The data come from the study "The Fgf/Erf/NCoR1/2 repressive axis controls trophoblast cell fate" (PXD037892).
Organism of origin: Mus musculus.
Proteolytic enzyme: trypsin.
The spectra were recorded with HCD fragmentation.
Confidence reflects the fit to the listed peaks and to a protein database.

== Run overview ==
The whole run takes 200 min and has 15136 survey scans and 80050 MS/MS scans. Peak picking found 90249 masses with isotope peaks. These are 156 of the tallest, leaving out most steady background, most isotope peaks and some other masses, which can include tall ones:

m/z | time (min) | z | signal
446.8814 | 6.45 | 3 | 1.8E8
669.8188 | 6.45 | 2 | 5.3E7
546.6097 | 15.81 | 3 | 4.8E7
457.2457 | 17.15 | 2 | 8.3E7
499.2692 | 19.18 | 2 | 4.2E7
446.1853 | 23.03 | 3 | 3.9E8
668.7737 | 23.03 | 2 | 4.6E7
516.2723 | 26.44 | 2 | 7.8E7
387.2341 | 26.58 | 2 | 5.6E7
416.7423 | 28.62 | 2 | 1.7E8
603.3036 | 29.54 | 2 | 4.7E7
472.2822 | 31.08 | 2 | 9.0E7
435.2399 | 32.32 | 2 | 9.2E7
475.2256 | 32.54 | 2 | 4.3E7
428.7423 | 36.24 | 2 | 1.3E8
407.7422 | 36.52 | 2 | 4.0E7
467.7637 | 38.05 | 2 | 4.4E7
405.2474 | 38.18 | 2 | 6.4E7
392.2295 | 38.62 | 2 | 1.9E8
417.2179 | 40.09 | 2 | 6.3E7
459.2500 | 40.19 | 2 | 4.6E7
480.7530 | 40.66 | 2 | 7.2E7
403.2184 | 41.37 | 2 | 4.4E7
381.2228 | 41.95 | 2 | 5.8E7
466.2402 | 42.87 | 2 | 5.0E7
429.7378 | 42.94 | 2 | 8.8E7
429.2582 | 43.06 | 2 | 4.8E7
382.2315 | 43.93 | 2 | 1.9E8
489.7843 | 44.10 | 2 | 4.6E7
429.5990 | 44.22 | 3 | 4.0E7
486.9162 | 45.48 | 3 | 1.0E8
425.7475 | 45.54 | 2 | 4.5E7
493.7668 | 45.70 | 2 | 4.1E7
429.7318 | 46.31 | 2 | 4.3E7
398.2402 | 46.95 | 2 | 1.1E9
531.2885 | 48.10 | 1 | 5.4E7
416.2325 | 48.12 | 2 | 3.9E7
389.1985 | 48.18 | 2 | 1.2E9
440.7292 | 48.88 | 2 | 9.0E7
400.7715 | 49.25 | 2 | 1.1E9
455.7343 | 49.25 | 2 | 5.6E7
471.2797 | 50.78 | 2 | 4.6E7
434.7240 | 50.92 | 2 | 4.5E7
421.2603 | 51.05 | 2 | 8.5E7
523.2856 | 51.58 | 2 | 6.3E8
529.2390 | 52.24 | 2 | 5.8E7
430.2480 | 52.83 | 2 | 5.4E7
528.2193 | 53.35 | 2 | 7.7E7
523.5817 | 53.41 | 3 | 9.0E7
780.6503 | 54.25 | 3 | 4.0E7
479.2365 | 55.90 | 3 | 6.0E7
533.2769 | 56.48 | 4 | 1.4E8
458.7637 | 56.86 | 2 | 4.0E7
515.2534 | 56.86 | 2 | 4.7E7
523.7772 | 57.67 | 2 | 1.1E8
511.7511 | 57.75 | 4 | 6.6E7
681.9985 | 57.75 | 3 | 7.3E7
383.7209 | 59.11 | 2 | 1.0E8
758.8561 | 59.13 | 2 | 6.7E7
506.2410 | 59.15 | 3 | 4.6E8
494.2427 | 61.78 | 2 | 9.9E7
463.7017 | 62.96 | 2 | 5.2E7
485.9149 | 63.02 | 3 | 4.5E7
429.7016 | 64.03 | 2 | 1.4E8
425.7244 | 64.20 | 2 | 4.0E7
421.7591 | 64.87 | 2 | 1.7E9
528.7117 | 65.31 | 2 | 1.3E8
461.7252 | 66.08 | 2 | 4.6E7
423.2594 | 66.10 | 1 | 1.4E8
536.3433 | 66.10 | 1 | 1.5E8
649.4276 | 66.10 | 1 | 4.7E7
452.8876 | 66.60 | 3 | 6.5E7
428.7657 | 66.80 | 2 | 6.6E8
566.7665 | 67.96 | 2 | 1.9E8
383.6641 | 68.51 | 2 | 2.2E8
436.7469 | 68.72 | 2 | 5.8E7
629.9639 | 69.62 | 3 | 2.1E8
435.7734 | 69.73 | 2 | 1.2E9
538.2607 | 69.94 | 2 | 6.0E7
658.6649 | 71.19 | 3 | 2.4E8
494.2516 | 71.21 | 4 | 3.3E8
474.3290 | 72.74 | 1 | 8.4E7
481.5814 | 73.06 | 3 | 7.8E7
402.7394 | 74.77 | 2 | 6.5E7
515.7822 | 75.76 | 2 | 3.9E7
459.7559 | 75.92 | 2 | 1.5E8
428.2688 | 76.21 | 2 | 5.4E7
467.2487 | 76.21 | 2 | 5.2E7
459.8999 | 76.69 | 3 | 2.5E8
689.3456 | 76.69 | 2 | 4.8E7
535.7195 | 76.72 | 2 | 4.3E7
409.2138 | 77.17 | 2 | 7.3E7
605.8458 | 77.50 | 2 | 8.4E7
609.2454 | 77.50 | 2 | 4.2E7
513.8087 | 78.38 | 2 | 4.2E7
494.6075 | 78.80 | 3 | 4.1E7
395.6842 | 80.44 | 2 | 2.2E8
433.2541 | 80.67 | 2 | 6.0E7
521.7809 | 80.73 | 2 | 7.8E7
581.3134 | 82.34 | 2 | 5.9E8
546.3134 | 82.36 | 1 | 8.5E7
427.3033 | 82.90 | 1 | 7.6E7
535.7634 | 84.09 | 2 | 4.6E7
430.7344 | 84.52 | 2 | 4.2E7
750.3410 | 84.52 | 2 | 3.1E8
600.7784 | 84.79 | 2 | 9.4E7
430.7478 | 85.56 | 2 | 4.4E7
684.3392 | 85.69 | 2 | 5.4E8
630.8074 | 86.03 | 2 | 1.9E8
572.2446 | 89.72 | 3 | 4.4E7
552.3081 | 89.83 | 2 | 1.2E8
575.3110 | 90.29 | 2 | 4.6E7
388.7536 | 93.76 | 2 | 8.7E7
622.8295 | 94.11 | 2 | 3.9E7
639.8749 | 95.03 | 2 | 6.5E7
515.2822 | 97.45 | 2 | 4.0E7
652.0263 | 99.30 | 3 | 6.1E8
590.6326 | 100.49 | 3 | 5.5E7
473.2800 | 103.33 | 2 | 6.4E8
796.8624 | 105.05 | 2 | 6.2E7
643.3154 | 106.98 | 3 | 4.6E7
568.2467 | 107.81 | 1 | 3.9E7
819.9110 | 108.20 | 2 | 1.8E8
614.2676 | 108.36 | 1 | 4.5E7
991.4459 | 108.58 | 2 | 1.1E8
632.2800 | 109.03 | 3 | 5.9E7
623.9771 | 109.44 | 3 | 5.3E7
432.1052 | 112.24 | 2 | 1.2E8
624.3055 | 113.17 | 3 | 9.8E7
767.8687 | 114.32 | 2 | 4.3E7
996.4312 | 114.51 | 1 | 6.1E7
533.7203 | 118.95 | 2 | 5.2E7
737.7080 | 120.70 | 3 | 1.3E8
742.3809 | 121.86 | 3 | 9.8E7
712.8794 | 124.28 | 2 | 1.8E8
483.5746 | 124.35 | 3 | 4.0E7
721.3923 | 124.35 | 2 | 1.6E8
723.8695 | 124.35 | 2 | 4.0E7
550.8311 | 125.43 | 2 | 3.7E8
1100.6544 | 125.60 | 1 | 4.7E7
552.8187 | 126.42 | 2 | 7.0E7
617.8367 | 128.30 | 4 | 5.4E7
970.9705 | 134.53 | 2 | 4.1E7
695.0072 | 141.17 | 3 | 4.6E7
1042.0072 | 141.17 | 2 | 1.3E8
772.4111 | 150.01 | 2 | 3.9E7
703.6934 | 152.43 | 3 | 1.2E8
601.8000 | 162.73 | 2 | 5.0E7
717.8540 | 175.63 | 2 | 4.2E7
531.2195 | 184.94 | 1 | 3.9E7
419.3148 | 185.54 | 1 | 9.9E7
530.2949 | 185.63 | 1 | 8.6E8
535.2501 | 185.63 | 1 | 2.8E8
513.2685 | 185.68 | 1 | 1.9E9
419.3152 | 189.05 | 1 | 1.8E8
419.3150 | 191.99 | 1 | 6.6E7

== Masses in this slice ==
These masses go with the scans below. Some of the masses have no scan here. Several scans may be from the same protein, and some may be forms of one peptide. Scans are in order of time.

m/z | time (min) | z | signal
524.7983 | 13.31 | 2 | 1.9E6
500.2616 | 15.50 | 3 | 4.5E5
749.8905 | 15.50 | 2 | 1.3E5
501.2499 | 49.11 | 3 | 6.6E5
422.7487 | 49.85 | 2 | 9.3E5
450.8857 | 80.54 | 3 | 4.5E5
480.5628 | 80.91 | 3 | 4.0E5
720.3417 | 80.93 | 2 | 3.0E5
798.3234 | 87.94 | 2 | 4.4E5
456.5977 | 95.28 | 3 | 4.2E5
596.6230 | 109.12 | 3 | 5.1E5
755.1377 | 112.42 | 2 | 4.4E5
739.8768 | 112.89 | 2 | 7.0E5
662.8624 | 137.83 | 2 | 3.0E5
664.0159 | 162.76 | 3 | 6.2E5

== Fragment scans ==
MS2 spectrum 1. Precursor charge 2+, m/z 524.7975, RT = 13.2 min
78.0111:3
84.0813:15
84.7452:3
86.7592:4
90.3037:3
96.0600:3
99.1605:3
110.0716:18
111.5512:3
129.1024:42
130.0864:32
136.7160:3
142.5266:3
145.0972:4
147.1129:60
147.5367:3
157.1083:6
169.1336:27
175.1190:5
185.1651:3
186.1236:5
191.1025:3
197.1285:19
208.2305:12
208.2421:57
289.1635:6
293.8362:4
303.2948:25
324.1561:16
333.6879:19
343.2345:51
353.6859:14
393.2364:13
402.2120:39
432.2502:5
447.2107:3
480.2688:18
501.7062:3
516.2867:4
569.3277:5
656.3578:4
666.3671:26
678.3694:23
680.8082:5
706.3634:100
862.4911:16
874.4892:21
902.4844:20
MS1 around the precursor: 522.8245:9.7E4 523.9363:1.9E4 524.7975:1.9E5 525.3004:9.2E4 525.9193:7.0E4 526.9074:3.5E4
Explained peaks: 84.0813 [immonium K-NH3] | 110.0716 [immonium H] | 129.1024 [y1-H2O] | 130.0864 [y1-NH3] | 147.1129 [y1] | 169.1336 [int(PV-CO)] | 197.1285 [int(PV)] | 289.1635 [b5 2+] | 324.1561 [int(PEP)] | 343.2345 [y3] | 353.6859 [b6 2+] | 393.2364 [b3] | 402.2120 [b7 2+] | 480.2688 [b4] | 516.2867 [precursor-NH3 2+] | 569.3277 [y5] | 656.3578 [y6] | 678.3694 [a6] | 706.3634 [b6] | 874.4892 [a8] | 902.4844 [b8]
Sequence: RHVSPEPVK
Posterior probability: 99%
Also possible: none found
From: Proliferation marker protein Ki-67 (Mki67, E9PVX6)

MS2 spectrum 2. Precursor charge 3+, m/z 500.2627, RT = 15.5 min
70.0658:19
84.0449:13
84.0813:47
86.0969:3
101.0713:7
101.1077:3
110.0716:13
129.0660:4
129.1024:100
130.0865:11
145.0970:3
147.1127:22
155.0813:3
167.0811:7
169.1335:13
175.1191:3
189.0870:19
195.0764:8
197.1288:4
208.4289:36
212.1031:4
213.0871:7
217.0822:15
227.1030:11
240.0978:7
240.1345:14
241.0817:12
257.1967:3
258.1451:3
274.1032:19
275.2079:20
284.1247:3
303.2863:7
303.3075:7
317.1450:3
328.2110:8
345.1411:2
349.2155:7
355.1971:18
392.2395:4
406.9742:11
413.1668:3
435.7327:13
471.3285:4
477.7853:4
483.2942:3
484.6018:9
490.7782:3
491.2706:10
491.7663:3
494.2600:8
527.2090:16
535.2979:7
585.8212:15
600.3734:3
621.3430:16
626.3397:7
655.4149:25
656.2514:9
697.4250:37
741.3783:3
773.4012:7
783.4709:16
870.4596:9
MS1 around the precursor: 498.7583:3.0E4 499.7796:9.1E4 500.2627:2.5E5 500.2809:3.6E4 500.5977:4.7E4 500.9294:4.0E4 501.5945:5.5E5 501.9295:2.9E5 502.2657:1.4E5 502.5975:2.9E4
Explained peaks: 70.0658 [immonium P] | 84.0449 [immonium E-H2O] | 84.0813 [immonium K-NH3] | 101.0713 [a1] | 101.1077 [immonium K] | 129.1024 [y1-H2O] | 130.0865 [y1-NH3] | 147.1127 [y1] | 240.0978 [b2-H2O] | 241.0817 [b2-NH3] | 257.1967 [y2-H2O] | 275.2079 [y2] | 349.2155 [y6 2+] | 355.1971 [int(EKP)] | 413.1668 [b4-NH3] | 477.7853 [y8 2+] | 483.2942 [y4-H2O] | 494.2600 [precursor-H2O 3+] | 527.2090 [b5-H2O] | 535.2979 [y9 2+] | 585.8212 [y10 2+] | 600.3734 [y5] | 621.3430 [y11 2+] | 656.2514 [b6-H2O] | 697.4250 [y6]
Sequence: QEATDEKPVPEKK
Posterior probability: 99%
Also possible: none found
From: Proliferation marker protein Ki-67 (Mki67, E9PVX6)
Likely also present: SEGAPSPVKK/2 at m/z 500.28, with 217.0822 [b2] | 274.1032 [b3] | 345.1411 [b4] | 471.3285 [y4] | 655.4149 [y6] | 783.4709 [y8]

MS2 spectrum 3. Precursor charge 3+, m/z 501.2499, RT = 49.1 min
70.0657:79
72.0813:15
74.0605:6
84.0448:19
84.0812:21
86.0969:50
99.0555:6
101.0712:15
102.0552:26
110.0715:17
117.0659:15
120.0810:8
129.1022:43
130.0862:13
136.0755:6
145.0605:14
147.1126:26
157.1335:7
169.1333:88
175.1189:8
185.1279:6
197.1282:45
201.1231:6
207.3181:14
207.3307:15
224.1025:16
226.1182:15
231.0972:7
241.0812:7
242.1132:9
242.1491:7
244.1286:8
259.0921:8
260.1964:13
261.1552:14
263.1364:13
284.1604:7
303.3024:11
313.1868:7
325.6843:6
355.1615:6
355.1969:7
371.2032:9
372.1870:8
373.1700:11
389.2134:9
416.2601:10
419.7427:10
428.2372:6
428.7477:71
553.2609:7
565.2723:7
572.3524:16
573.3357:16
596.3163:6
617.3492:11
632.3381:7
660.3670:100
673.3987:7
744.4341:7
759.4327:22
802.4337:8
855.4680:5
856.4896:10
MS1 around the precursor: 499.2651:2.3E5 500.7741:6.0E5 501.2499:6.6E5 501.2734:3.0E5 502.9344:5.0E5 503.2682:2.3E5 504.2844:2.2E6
Explained peaks: 70.0657 [immonium P] | 72.0813 [immonium V] | 74.0605 [y1 2+] | 84.0448 [immonium E-H2O] | 84.0812 [immonium K-NH3] | 86.0969 [immonium L/I] | 101.0712 [immonium Q] | 102.0552 [immonium E] | 129.1022 [y1-H2O] | 130.0862 [y1-NH3] | 147.1126 [y1] | 226.1182 [b2-H2O] | 244.1286 [b2] | 260.1964 [y2] | 355.1615 [b3-H2O] | 355.1969 [int(KEP)] | 373.1700 [b3] | 553.2609 [b5-H2O] | 617.3492 [y5] | 802.4337 [y7]
Sequence: DKEPTEGQEEVLK
Posterior probability: 99%
Also possible: none found
From: SWI/SNF complex subunit SMARCC2 (Smarcc2, Q6PDG5)
Likely also present: EEATGVLQR/2 at m/z 501.76, with 175.1189 [y1] | 259.0921 [b2] | 416.2601 [y3] | 572.3524 [y5] | 673.3987 [y6] | 744.4341 [y7]

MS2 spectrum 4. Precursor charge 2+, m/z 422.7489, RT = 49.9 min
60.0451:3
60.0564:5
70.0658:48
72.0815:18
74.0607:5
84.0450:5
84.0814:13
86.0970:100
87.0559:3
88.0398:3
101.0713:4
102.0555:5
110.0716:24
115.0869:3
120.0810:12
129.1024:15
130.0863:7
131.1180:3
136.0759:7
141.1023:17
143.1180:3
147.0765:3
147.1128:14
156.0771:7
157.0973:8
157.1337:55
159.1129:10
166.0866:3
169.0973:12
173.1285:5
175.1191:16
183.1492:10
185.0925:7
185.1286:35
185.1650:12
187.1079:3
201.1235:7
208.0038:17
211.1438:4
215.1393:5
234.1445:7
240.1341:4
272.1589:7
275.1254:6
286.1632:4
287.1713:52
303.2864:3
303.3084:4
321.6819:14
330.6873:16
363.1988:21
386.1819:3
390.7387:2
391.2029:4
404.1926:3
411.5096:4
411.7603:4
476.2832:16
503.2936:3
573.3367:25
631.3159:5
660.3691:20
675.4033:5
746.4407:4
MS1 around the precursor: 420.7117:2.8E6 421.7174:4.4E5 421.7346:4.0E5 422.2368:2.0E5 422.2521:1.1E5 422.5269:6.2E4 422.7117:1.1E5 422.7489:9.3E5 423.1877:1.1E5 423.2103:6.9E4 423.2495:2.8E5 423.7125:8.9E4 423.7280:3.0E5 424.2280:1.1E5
Explained peaks: 60.0451 [immonium S] | 70.0658 [immonium P] | 74.0607 [immonium T] | 86.0970 [immonium L/I] | 157.0973 [int(SP-CO)] | 157.1337 [a2] | 173.1285 [int(LS-CO)] | 175.1191 [y1] | 183.1492 [int(PI-CO)] | 185.0925 [int(SP)] | 185.1286 [b2] | 201.1235 [int(LS)] | 211.1438 [int(PI)] | 215.1393 [int(IT)] | 272.1589 [b3] | 287.1713 [y5 2+] | 321.6819 [y6-H2O 2+] | 330.6873 [y6 2+] | 363.1988 [y3] | 476.2832 [y4] | 573.3367 [y5] | 660.3691 [y6]
Sequence: ALSPITSR
Posterior probability: 95%
Also possible: none found
From: E1A-binding protein p400 (Ep400, Q8CHI8)

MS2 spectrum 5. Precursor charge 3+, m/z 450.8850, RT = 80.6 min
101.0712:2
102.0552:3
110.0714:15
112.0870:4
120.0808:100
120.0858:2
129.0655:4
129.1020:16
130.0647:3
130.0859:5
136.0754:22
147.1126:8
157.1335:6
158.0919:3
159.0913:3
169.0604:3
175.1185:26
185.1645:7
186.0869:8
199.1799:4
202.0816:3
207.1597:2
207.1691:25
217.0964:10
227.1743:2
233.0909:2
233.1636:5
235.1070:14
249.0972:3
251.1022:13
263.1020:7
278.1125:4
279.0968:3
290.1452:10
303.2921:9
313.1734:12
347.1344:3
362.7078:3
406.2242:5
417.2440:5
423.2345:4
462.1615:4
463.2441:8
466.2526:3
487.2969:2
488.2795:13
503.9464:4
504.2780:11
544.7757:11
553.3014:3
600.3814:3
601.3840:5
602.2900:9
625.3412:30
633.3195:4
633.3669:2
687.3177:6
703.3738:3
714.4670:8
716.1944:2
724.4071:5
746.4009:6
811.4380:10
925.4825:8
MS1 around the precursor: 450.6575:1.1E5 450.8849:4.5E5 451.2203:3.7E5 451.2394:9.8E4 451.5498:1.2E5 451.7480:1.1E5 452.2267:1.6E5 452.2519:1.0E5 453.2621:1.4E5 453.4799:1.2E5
Explained peaks: 102.0552 [immonium E] | 110.0714 [immonium H] | 112.0870 [immonium R-NH3] | 120.0808 [immonium F] | 136.0754 [immonium Y] | 158.0919 [y1-NH3] | 175.1185 [y1] | 202.0816 [int(NS)] | 235.1070 [a2] | 251.1022 [int(DY-CO)] | 263.1020 [b2] | 278.1125 [int(YN)] | 279.0968 [int(DY)] | 313.1734 [y5 2+] | 362.7078 [y6 2+] | 406.2242 [y7 2+] | 417.2440 [y3] | 463.2441 [y8 2+] | 488.2795 [y4] | 544.7757 [y9 2+] | 602.2900 [y10 2+] | 625.3412 [y5] | 724.4071 [y6] | 811.4380 [y7] | 925.4825 [y8]
Sequence: FDYNSVHAIER
Posterior probability: 99%
Also possible: none found
From: SWI/SNF complex subunit SMARCC2 (Smarcc2, Q6PDG5)

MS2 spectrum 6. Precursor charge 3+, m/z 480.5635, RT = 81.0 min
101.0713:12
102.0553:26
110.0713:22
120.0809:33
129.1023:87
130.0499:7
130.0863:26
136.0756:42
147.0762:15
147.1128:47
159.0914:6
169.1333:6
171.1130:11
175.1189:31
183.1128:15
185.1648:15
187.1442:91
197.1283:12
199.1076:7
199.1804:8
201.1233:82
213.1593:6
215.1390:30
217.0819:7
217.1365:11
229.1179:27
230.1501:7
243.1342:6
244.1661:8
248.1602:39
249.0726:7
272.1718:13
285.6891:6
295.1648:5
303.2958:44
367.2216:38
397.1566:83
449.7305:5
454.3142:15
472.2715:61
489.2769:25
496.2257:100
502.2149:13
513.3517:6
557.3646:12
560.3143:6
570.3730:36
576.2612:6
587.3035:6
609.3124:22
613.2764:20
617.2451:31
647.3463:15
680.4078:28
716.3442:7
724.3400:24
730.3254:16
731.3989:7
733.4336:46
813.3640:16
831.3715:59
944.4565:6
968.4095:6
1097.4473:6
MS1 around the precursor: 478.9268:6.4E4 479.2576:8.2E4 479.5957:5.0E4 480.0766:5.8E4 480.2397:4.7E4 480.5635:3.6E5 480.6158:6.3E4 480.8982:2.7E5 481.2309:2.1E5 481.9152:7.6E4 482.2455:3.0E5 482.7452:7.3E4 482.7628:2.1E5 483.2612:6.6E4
Explained peaks: 102.0553 [immonium E] | 129.1023 [y1-H2O] | 130.0863 [y1-NH3] | 147.1128 [y1] | 185.1648 [int(IV-CO)] | 187.1442 [a2] | 197.1283 [b2-H2O] | 201.1233 [int(DI-CO)] | 213.1593 [int(IV)] | 215.1390 [b2] | 229.1179 [int(DI)] | 230.1501 [y2-H2O] | 248.1602 [y2] | 249.0726 [int(VC[Methylthio])] | 397.1566 [y3] | 472.2715 [b4] | 496.2257 [y4] | 502.2149 [int(KEDE)] | 587.3035 [b5] | 609.3124 [y5] | 613.2764 [y10 2+] | 716.3442 [b6] | 724.3400 [y6] | 813.3640 [b7-H2O] | 831.3715 [b7] | 944.4565 [b8] | 968.4095 [y8] | 1097.4473 [y9]
Sequence: TLKEDEDIVC[Methylthio]TK
Posterior probability: 99%
Also possible: none found
From: Proliferation marker protein Ki-67 (Mki67, E9PVX6)

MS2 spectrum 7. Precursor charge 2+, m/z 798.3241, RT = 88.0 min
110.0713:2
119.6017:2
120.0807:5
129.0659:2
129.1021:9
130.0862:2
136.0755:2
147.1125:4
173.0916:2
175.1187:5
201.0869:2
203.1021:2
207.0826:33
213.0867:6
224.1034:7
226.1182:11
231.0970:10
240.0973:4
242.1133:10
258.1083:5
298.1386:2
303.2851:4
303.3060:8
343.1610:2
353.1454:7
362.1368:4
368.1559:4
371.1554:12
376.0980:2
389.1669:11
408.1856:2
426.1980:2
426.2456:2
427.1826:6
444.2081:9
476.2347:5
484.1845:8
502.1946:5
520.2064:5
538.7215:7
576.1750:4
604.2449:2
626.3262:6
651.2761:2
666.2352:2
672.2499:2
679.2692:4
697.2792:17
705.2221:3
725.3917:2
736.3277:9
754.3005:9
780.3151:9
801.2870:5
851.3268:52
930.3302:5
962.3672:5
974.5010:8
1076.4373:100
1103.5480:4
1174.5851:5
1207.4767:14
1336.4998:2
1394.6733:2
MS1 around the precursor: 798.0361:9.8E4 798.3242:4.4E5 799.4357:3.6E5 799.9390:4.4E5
Explained peaks: 129.1021 [y1-H2O] | 130.0862 [y1-NH3] | 147.1125 [y1] | 173.0916 [int(EA-CO)] | 201.0869 [int(EA)] | 203.1021 [int(TT)] | 213.0867 [int(TE-H2O)] | 226.1182 [int(PQ)] | 231.0970 [int(TE)] | 242.1133 [b3-H2O] | 362.1368 [int(TEM)] | 371.1554 [b4-H2O] | 376.0980 [int(PC[Methylthio]E)] | 389.1669 [b4] | 476.2347 [y4] | 502.1946 [b5-H2O] | 520.2064 [b5] | 538.7215 [y9 2+] | 576.1750 [int(PC[Methylthio]EAE)] | 604.2449 [y10 2+] | 672.2499 [int(PQPC[Methylthio]EA)] | 705.2221 [int(PC[Methylthio]EAEE)] | 851.3268 [y7] | 962.3672 [y8-NH3] | 1076.4373 [y9] | 1207.4767 [y10]
Sequence: GTTEMPQPC[Methylthio]EAEEK
Posterior probability: 90%
Also possible: none found
From: Proliferation marker protein Ki-67 (Mki67, E9PVX6)

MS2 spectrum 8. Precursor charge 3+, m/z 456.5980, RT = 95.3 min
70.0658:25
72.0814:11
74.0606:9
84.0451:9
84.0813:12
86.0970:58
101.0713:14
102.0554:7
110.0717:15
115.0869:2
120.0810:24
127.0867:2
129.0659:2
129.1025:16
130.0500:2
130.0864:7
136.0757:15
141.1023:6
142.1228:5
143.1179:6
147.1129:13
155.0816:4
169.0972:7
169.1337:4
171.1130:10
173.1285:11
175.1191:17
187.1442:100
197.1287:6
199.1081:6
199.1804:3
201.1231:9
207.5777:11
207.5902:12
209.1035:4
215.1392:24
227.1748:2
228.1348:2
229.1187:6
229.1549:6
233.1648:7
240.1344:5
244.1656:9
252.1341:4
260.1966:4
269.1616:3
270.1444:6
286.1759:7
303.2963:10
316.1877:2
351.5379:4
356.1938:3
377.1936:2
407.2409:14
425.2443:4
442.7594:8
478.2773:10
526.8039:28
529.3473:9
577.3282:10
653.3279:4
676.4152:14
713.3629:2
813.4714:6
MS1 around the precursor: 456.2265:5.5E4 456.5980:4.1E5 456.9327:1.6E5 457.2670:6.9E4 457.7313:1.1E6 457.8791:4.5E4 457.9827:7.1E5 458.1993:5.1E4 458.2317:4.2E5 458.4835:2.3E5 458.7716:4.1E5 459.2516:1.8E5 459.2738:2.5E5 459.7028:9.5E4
Explained peaks: 70.0658 [immonium P] | 74.0606 [a1] | 84.0451 [immonium Q-NH3] | 86.0970 [immonium L/I] | 101.0713 [immonium Q] | 110.0717 [immonium H] | 120.0810 [immonium F] | 141.1023 [int(PA-CO)] | 169.0972 [int(PA)] | 171.1130 [int(TP-CO)] | 175.1191 [y1] | 187.1442 [a2] | 197.1287 [b2-H2O] | 199.1081 [int(TP)] | 199.1804 [int(LL-CO)] | 209.1035 [int(AH)] | 215.1392 [b2] | 227.1748 [int(LL)] | 240.1344 [int(PAA)] | 252.1341 [int(TPA-H2O)] | 270.1444 [int(TPA)] | 316.1877 [b3] | 351.5379 [y9 3+] | 377.1936 [int(PAAH)] | 407.2409 [y6 2+] | 442.7594 [y7 2+] | 478.2773 [y8 2+] | 526.8039 [y9 2+] | 529.3473 [y4] | 577.3282 [y10 2+] | 676.4152 [y5] | 813.4714 [y6]
Sequence: TITPAAHFQLLR
Posterior probability: 99%
Also possible: none found
From: E1A-binding protein p400 (Ep400, Q8CHI8)

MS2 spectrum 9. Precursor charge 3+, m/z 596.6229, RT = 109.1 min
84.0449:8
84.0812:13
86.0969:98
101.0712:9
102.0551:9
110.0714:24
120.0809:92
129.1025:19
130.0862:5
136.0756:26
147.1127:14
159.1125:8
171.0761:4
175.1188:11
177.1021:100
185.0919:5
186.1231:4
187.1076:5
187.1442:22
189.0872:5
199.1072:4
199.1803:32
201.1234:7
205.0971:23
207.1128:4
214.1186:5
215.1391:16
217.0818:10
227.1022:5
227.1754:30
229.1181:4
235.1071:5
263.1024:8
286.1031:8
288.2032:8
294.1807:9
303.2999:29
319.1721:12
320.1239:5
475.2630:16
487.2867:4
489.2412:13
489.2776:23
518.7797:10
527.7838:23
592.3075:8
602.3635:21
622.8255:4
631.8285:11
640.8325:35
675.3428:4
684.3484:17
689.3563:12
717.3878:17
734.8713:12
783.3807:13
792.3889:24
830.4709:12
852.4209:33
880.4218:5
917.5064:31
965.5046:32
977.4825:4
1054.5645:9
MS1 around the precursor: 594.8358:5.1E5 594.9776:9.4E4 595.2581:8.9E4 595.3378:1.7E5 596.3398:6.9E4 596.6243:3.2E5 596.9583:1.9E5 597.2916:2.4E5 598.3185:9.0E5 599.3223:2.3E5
Explained peaks: 84.0449 [immonium E-H2O] | 86.0969 [immonium L/I] | 102.0551 [immonium E] | 110.0714 [immonium H] | 120.0809 [immonium F] | 171.0761 [int(TS-H2O)] | 175.1188 [y1] | 177.1021 [a2] | 185.0919 [int(SP)] | 189.0872 [int(TS)] | 199.1072 [int(PE-CO)] | 201.1234 [int(SL)] | 205.0971 [b2] | 217.0818 [int(DT)] | 227.1022 [int(PE)] | 229.1181 [int(LD)] | 235.1071 [int(FD-CO)] | 263.1024 [int(FD)] | 319.1721 [y3] | 320.1239 [b3] | 489.2776 [y5] | 518.7797 [y10-H2O 2+] | 527.7838 [y10 2+] | 592.3075 [y11 2+] | 602.3635 [y6] | 631.8285 [y12-H2O 2+] | 640.8325 [y12 2+] | 675.3428 [y13-H2O 2+] | 684.3484 [y13 2+] | 717.3878 [y7] | 734.8713 [y14 2+] | 783.3807 [y15-H2O 2+] | 792.3889 [y15 2+] | 830.4709 [y8] | 917.5064 [y9] | 1054.5645 [y10]
Sequence: GFDTSPEHSLDLGISGR
Posterior probability: 99%
Also possible: none found
From: E1A-binding protein p400 (Ep400, Q8CHI8)

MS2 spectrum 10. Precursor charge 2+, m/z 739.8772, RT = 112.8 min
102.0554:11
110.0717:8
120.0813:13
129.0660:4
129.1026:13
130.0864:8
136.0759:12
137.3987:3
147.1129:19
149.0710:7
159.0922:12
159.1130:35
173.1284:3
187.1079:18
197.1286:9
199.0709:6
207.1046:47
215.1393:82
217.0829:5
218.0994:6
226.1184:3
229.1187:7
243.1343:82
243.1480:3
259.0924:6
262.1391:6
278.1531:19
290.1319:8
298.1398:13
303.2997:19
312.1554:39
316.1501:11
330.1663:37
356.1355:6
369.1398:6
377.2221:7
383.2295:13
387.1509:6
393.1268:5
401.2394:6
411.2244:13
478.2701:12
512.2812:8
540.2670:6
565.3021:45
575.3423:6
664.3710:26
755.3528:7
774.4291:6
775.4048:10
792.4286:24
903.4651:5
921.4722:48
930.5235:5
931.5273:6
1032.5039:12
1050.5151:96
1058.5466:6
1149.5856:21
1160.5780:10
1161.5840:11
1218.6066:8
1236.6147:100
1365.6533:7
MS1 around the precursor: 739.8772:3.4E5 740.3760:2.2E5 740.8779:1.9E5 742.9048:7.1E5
Explained peaks: 102.0554 [immonium E] | 129.1026 [y1-H2O] | 130.0864 [y1-NH3] | 147.1129 [y1] | 159.1130 [int(SV-CO)] | 187.1079 [int(SV)] | 199.0709 [int(ES-H2O)] | 215.1393 [a2] | 217.0829 [int(ES)] | 229.1187 [int(VE)] | 243.1343 [b2] | 259.0924 [int(EE)] | 278.1531 [y2] | 298.1398 [int(ESV-H2O)] | 312.1554 [b3-H2O] | 316.1501 [int(ESV)] | 330.1663 [b3] | 369.1398 [int(EEQ-H2O)] | 377.2221 [y3] | 387.1509 [int(EEQ)] | 411.2244 [b4-H2O] | 478.2701 [y4] | 540.2670 [b5-H2O] | 565.3021 [y5] | 664.3710 [y6] | 775.4048 [y7-NH3] | 792.4286 [y7] | 903.4651 [y8-H2O] | 921.4722 [y8] | 1032.5039 [y9-H2O] | 1050.5151 [y9] | 1149.5856 [y10] | 1218.6066 [y11-H2O] | 1236.6147 [y11] | 1365.6533 [y12]
Sequence: LESVEEQVSTVMK
Posterior probability: 99%
Also possible: none found
From: Proliferation marker protein Ki-67 (Mki67, E9PVX6)

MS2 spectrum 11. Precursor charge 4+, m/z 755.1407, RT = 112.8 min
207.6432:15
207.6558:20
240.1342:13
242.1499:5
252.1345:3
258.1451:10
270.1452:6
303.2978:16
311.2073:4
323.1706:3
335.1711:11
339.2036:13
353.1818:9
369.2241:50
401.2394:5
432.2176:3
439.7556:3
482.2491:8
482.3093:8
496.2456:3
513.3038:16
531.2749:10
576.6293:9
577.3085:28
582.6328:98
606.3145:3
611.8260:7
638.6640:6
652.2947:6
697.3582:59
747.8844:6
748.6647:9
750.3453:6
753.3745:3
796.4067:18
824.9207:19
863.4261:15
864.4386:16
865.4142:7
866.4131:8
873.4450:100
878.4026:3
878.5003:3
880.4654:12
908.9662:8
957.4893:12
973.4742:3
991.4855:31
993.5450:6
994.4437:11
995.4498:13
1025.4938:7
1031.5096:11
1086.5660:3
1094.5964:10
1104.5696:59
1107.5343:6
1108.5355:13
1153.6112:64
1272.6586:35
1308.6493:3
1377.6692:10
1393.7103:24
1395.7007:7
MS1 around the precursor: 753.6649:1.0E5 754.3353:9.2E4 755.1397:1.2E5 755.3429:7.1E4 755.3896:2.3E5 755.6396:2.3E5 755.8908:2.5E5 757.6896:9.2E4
Explained peaks: no assignments
Sequence: unassigned

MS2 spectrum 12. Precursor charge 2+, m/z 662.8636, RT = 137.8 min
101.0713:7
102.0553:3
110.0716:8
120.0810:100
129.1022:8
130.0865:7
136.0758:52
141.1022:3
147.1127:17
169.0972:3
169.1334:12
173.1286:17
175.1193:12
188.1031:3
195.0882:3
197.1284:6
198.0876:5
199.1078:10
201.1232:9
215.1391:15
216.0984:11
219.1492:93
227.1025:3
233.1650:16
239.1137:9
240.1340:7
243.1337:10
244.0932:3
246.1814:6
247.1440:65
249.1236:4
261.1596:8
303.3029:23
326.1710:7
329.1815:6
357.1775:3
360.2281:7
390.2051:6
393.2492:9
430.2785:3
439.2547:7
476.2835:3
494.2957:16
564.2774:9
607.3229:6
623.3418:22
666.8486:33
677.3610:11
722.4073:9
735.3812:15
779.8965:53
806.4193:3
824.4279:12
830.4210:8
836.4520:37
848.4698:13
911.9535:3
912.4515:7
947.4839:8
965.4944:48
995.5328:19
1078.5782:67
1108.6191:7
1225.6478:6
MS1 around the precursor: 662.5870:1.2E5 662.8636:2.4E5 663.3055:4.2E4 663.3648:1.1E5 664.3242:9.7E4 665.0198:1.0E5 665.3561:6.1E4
Explained peaks: 102.0553 [immonium E] | 120.0810 [immonium F] | 129.1022 [y1-H2O] | 130.0865 [y1-NH3] | 147.1127 [y1] | 215.1391 [int(LE-CO)] | 216.0984 [int(EN-CO)] | 219.1492 [a2] | 233.1650 [int(FL-CO)] | 243.1337 [int(LE)] | 244.0932 [int(EN)] | 246.1814 [y2] | 247.1440 [b2] | 249.1236 [int(TF)] | 261.1596 [int(FL)] | 357.1775 [int(LEN)] | 360.2281 [b3] | 390.2051 [int(FLE)] | 393.2492 [y3] | 476.2835 [y4-H2O] | 494.2957 [y4] | 623.3418 [y5] | 722.4073 [y6] | 836.4520 [y7] | 947.4839 [y8-H2O] | 965.4944 [y8] | 1078.5782 [y9] | 1225.6478 [y10]
Sequence: VFLENVETFVK
Posterior probability: 99%
Also possible: none found
From: Elongator complex protein 1 (Elp1, Q7TT37)

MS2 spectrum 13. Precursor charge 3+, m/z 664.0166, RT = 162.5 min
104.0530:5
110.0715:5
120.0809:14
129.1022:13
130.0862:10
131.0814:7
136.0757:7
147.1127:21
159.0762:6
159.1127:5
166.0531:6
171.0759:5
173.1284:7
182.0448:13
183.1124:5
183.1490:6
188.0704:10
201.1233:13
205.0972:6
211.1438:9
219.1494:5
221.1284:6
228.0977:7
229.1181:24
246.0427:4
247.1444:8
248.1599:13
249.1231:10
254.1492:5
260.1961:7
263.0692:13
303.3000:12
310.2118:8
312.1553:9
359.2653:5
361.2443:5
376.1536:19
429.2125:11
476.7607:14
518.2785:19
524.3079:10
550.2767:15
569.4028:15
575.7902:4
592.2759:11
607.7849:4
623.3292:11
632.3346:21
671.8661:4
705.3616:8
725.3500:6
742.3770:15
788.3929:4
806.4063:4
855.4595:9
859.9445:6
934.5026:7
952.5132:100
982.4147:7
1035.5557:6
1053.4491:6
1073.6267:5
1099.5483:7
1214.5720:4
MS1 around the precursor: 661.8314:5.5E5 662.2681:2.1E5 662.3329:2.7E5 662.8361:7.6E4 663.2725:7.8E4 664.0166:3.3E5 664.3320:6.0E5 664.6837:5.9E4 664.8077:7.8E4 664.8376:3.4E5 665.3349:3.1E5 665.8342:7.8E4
Explained peaks: 104.0530 [immonium M] | 110.0715 [immonium H] | 120.0809 [immonium F] | 129.1022 [y1-H2O] | 130.0862 [y1-NH3] | 131.0814 [a2] | 147.1127 [y1] | 159.0762 [b2] | 254.1492 [b3-H2O] | 260.1961 [y2] | 359.2653 [y3] | 569.4028 [y5] | 859.9445 [y14 2+] | 1073.6267 [y9]
Sequence: ASITFEHMFEEVPIVIK
Posterior probability: 90%
Also possible: none found
From: Eukaryotic translation initiation factor 3 subunit H (Eif3h, Q91WK2)

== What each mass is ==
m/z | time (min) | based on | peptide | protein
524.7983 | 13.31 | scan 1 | RHVSPEPVK | Mki67
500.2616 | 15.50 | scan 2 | QEATDEKPVPEKK | Mki67
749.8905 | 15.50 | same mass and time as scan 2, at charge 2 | QEATDEKPVPEKK | Mki67
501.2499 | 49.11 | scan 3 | DKEPTEGQEEVLK | Smarcc2
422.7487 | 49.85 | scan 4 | ALSPITSR | Ep400
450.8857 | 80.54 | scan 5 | FDYNSVHAIER | Smarcc2
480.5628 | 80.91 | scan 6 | TLKEDEDIVC[Methylthio]TK | Mki67
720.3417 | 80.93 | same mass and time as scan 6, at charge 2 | TLKEDEDIVC[Methylthio]TK | Mki67
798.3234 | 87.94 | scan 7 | GTTEMPQPC[Methylthio]EAEEK | Mki67
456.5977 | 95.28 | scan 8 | TITPAAHFQLLR | Ep400
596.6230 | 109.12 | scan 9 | GFDTSPEHSLDLGISGR | Ep400
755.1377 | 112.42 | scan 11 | not assigned | -
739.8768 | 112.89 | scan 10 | LESVEEQVSTVMK | Mki67
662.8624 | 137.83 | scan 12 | VFLENVETFVK | Elp1
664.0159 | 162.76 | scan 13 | ASITFEHMFEEVPIVIK | Eif3h

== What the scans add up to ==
- Scans 1, 2, 6, 7 and 10: 5 peptides of Proliferation marker protein Ki-67 (Mki67, E9PVX6). These scans cover residues 2958-2970, 2977-2985, 2996-3008, 3093-3106 and 3160-3171 of its 3177 residues.
- Scans 3 and 5: 2 peptides of SWI/SNF complex subunit SMARCC2 (Smarcc2, Q6PDG5). These scans cover residues 433-443 and 824-836 of its 1213 residues.
- Scans 4, 8 and 9: 3 peptides of E1A-binding protein p400 (Ep400, Q8CHI8). These scans cover residues 733-740, 919-935 and 2673-2684 of its 3072 residues.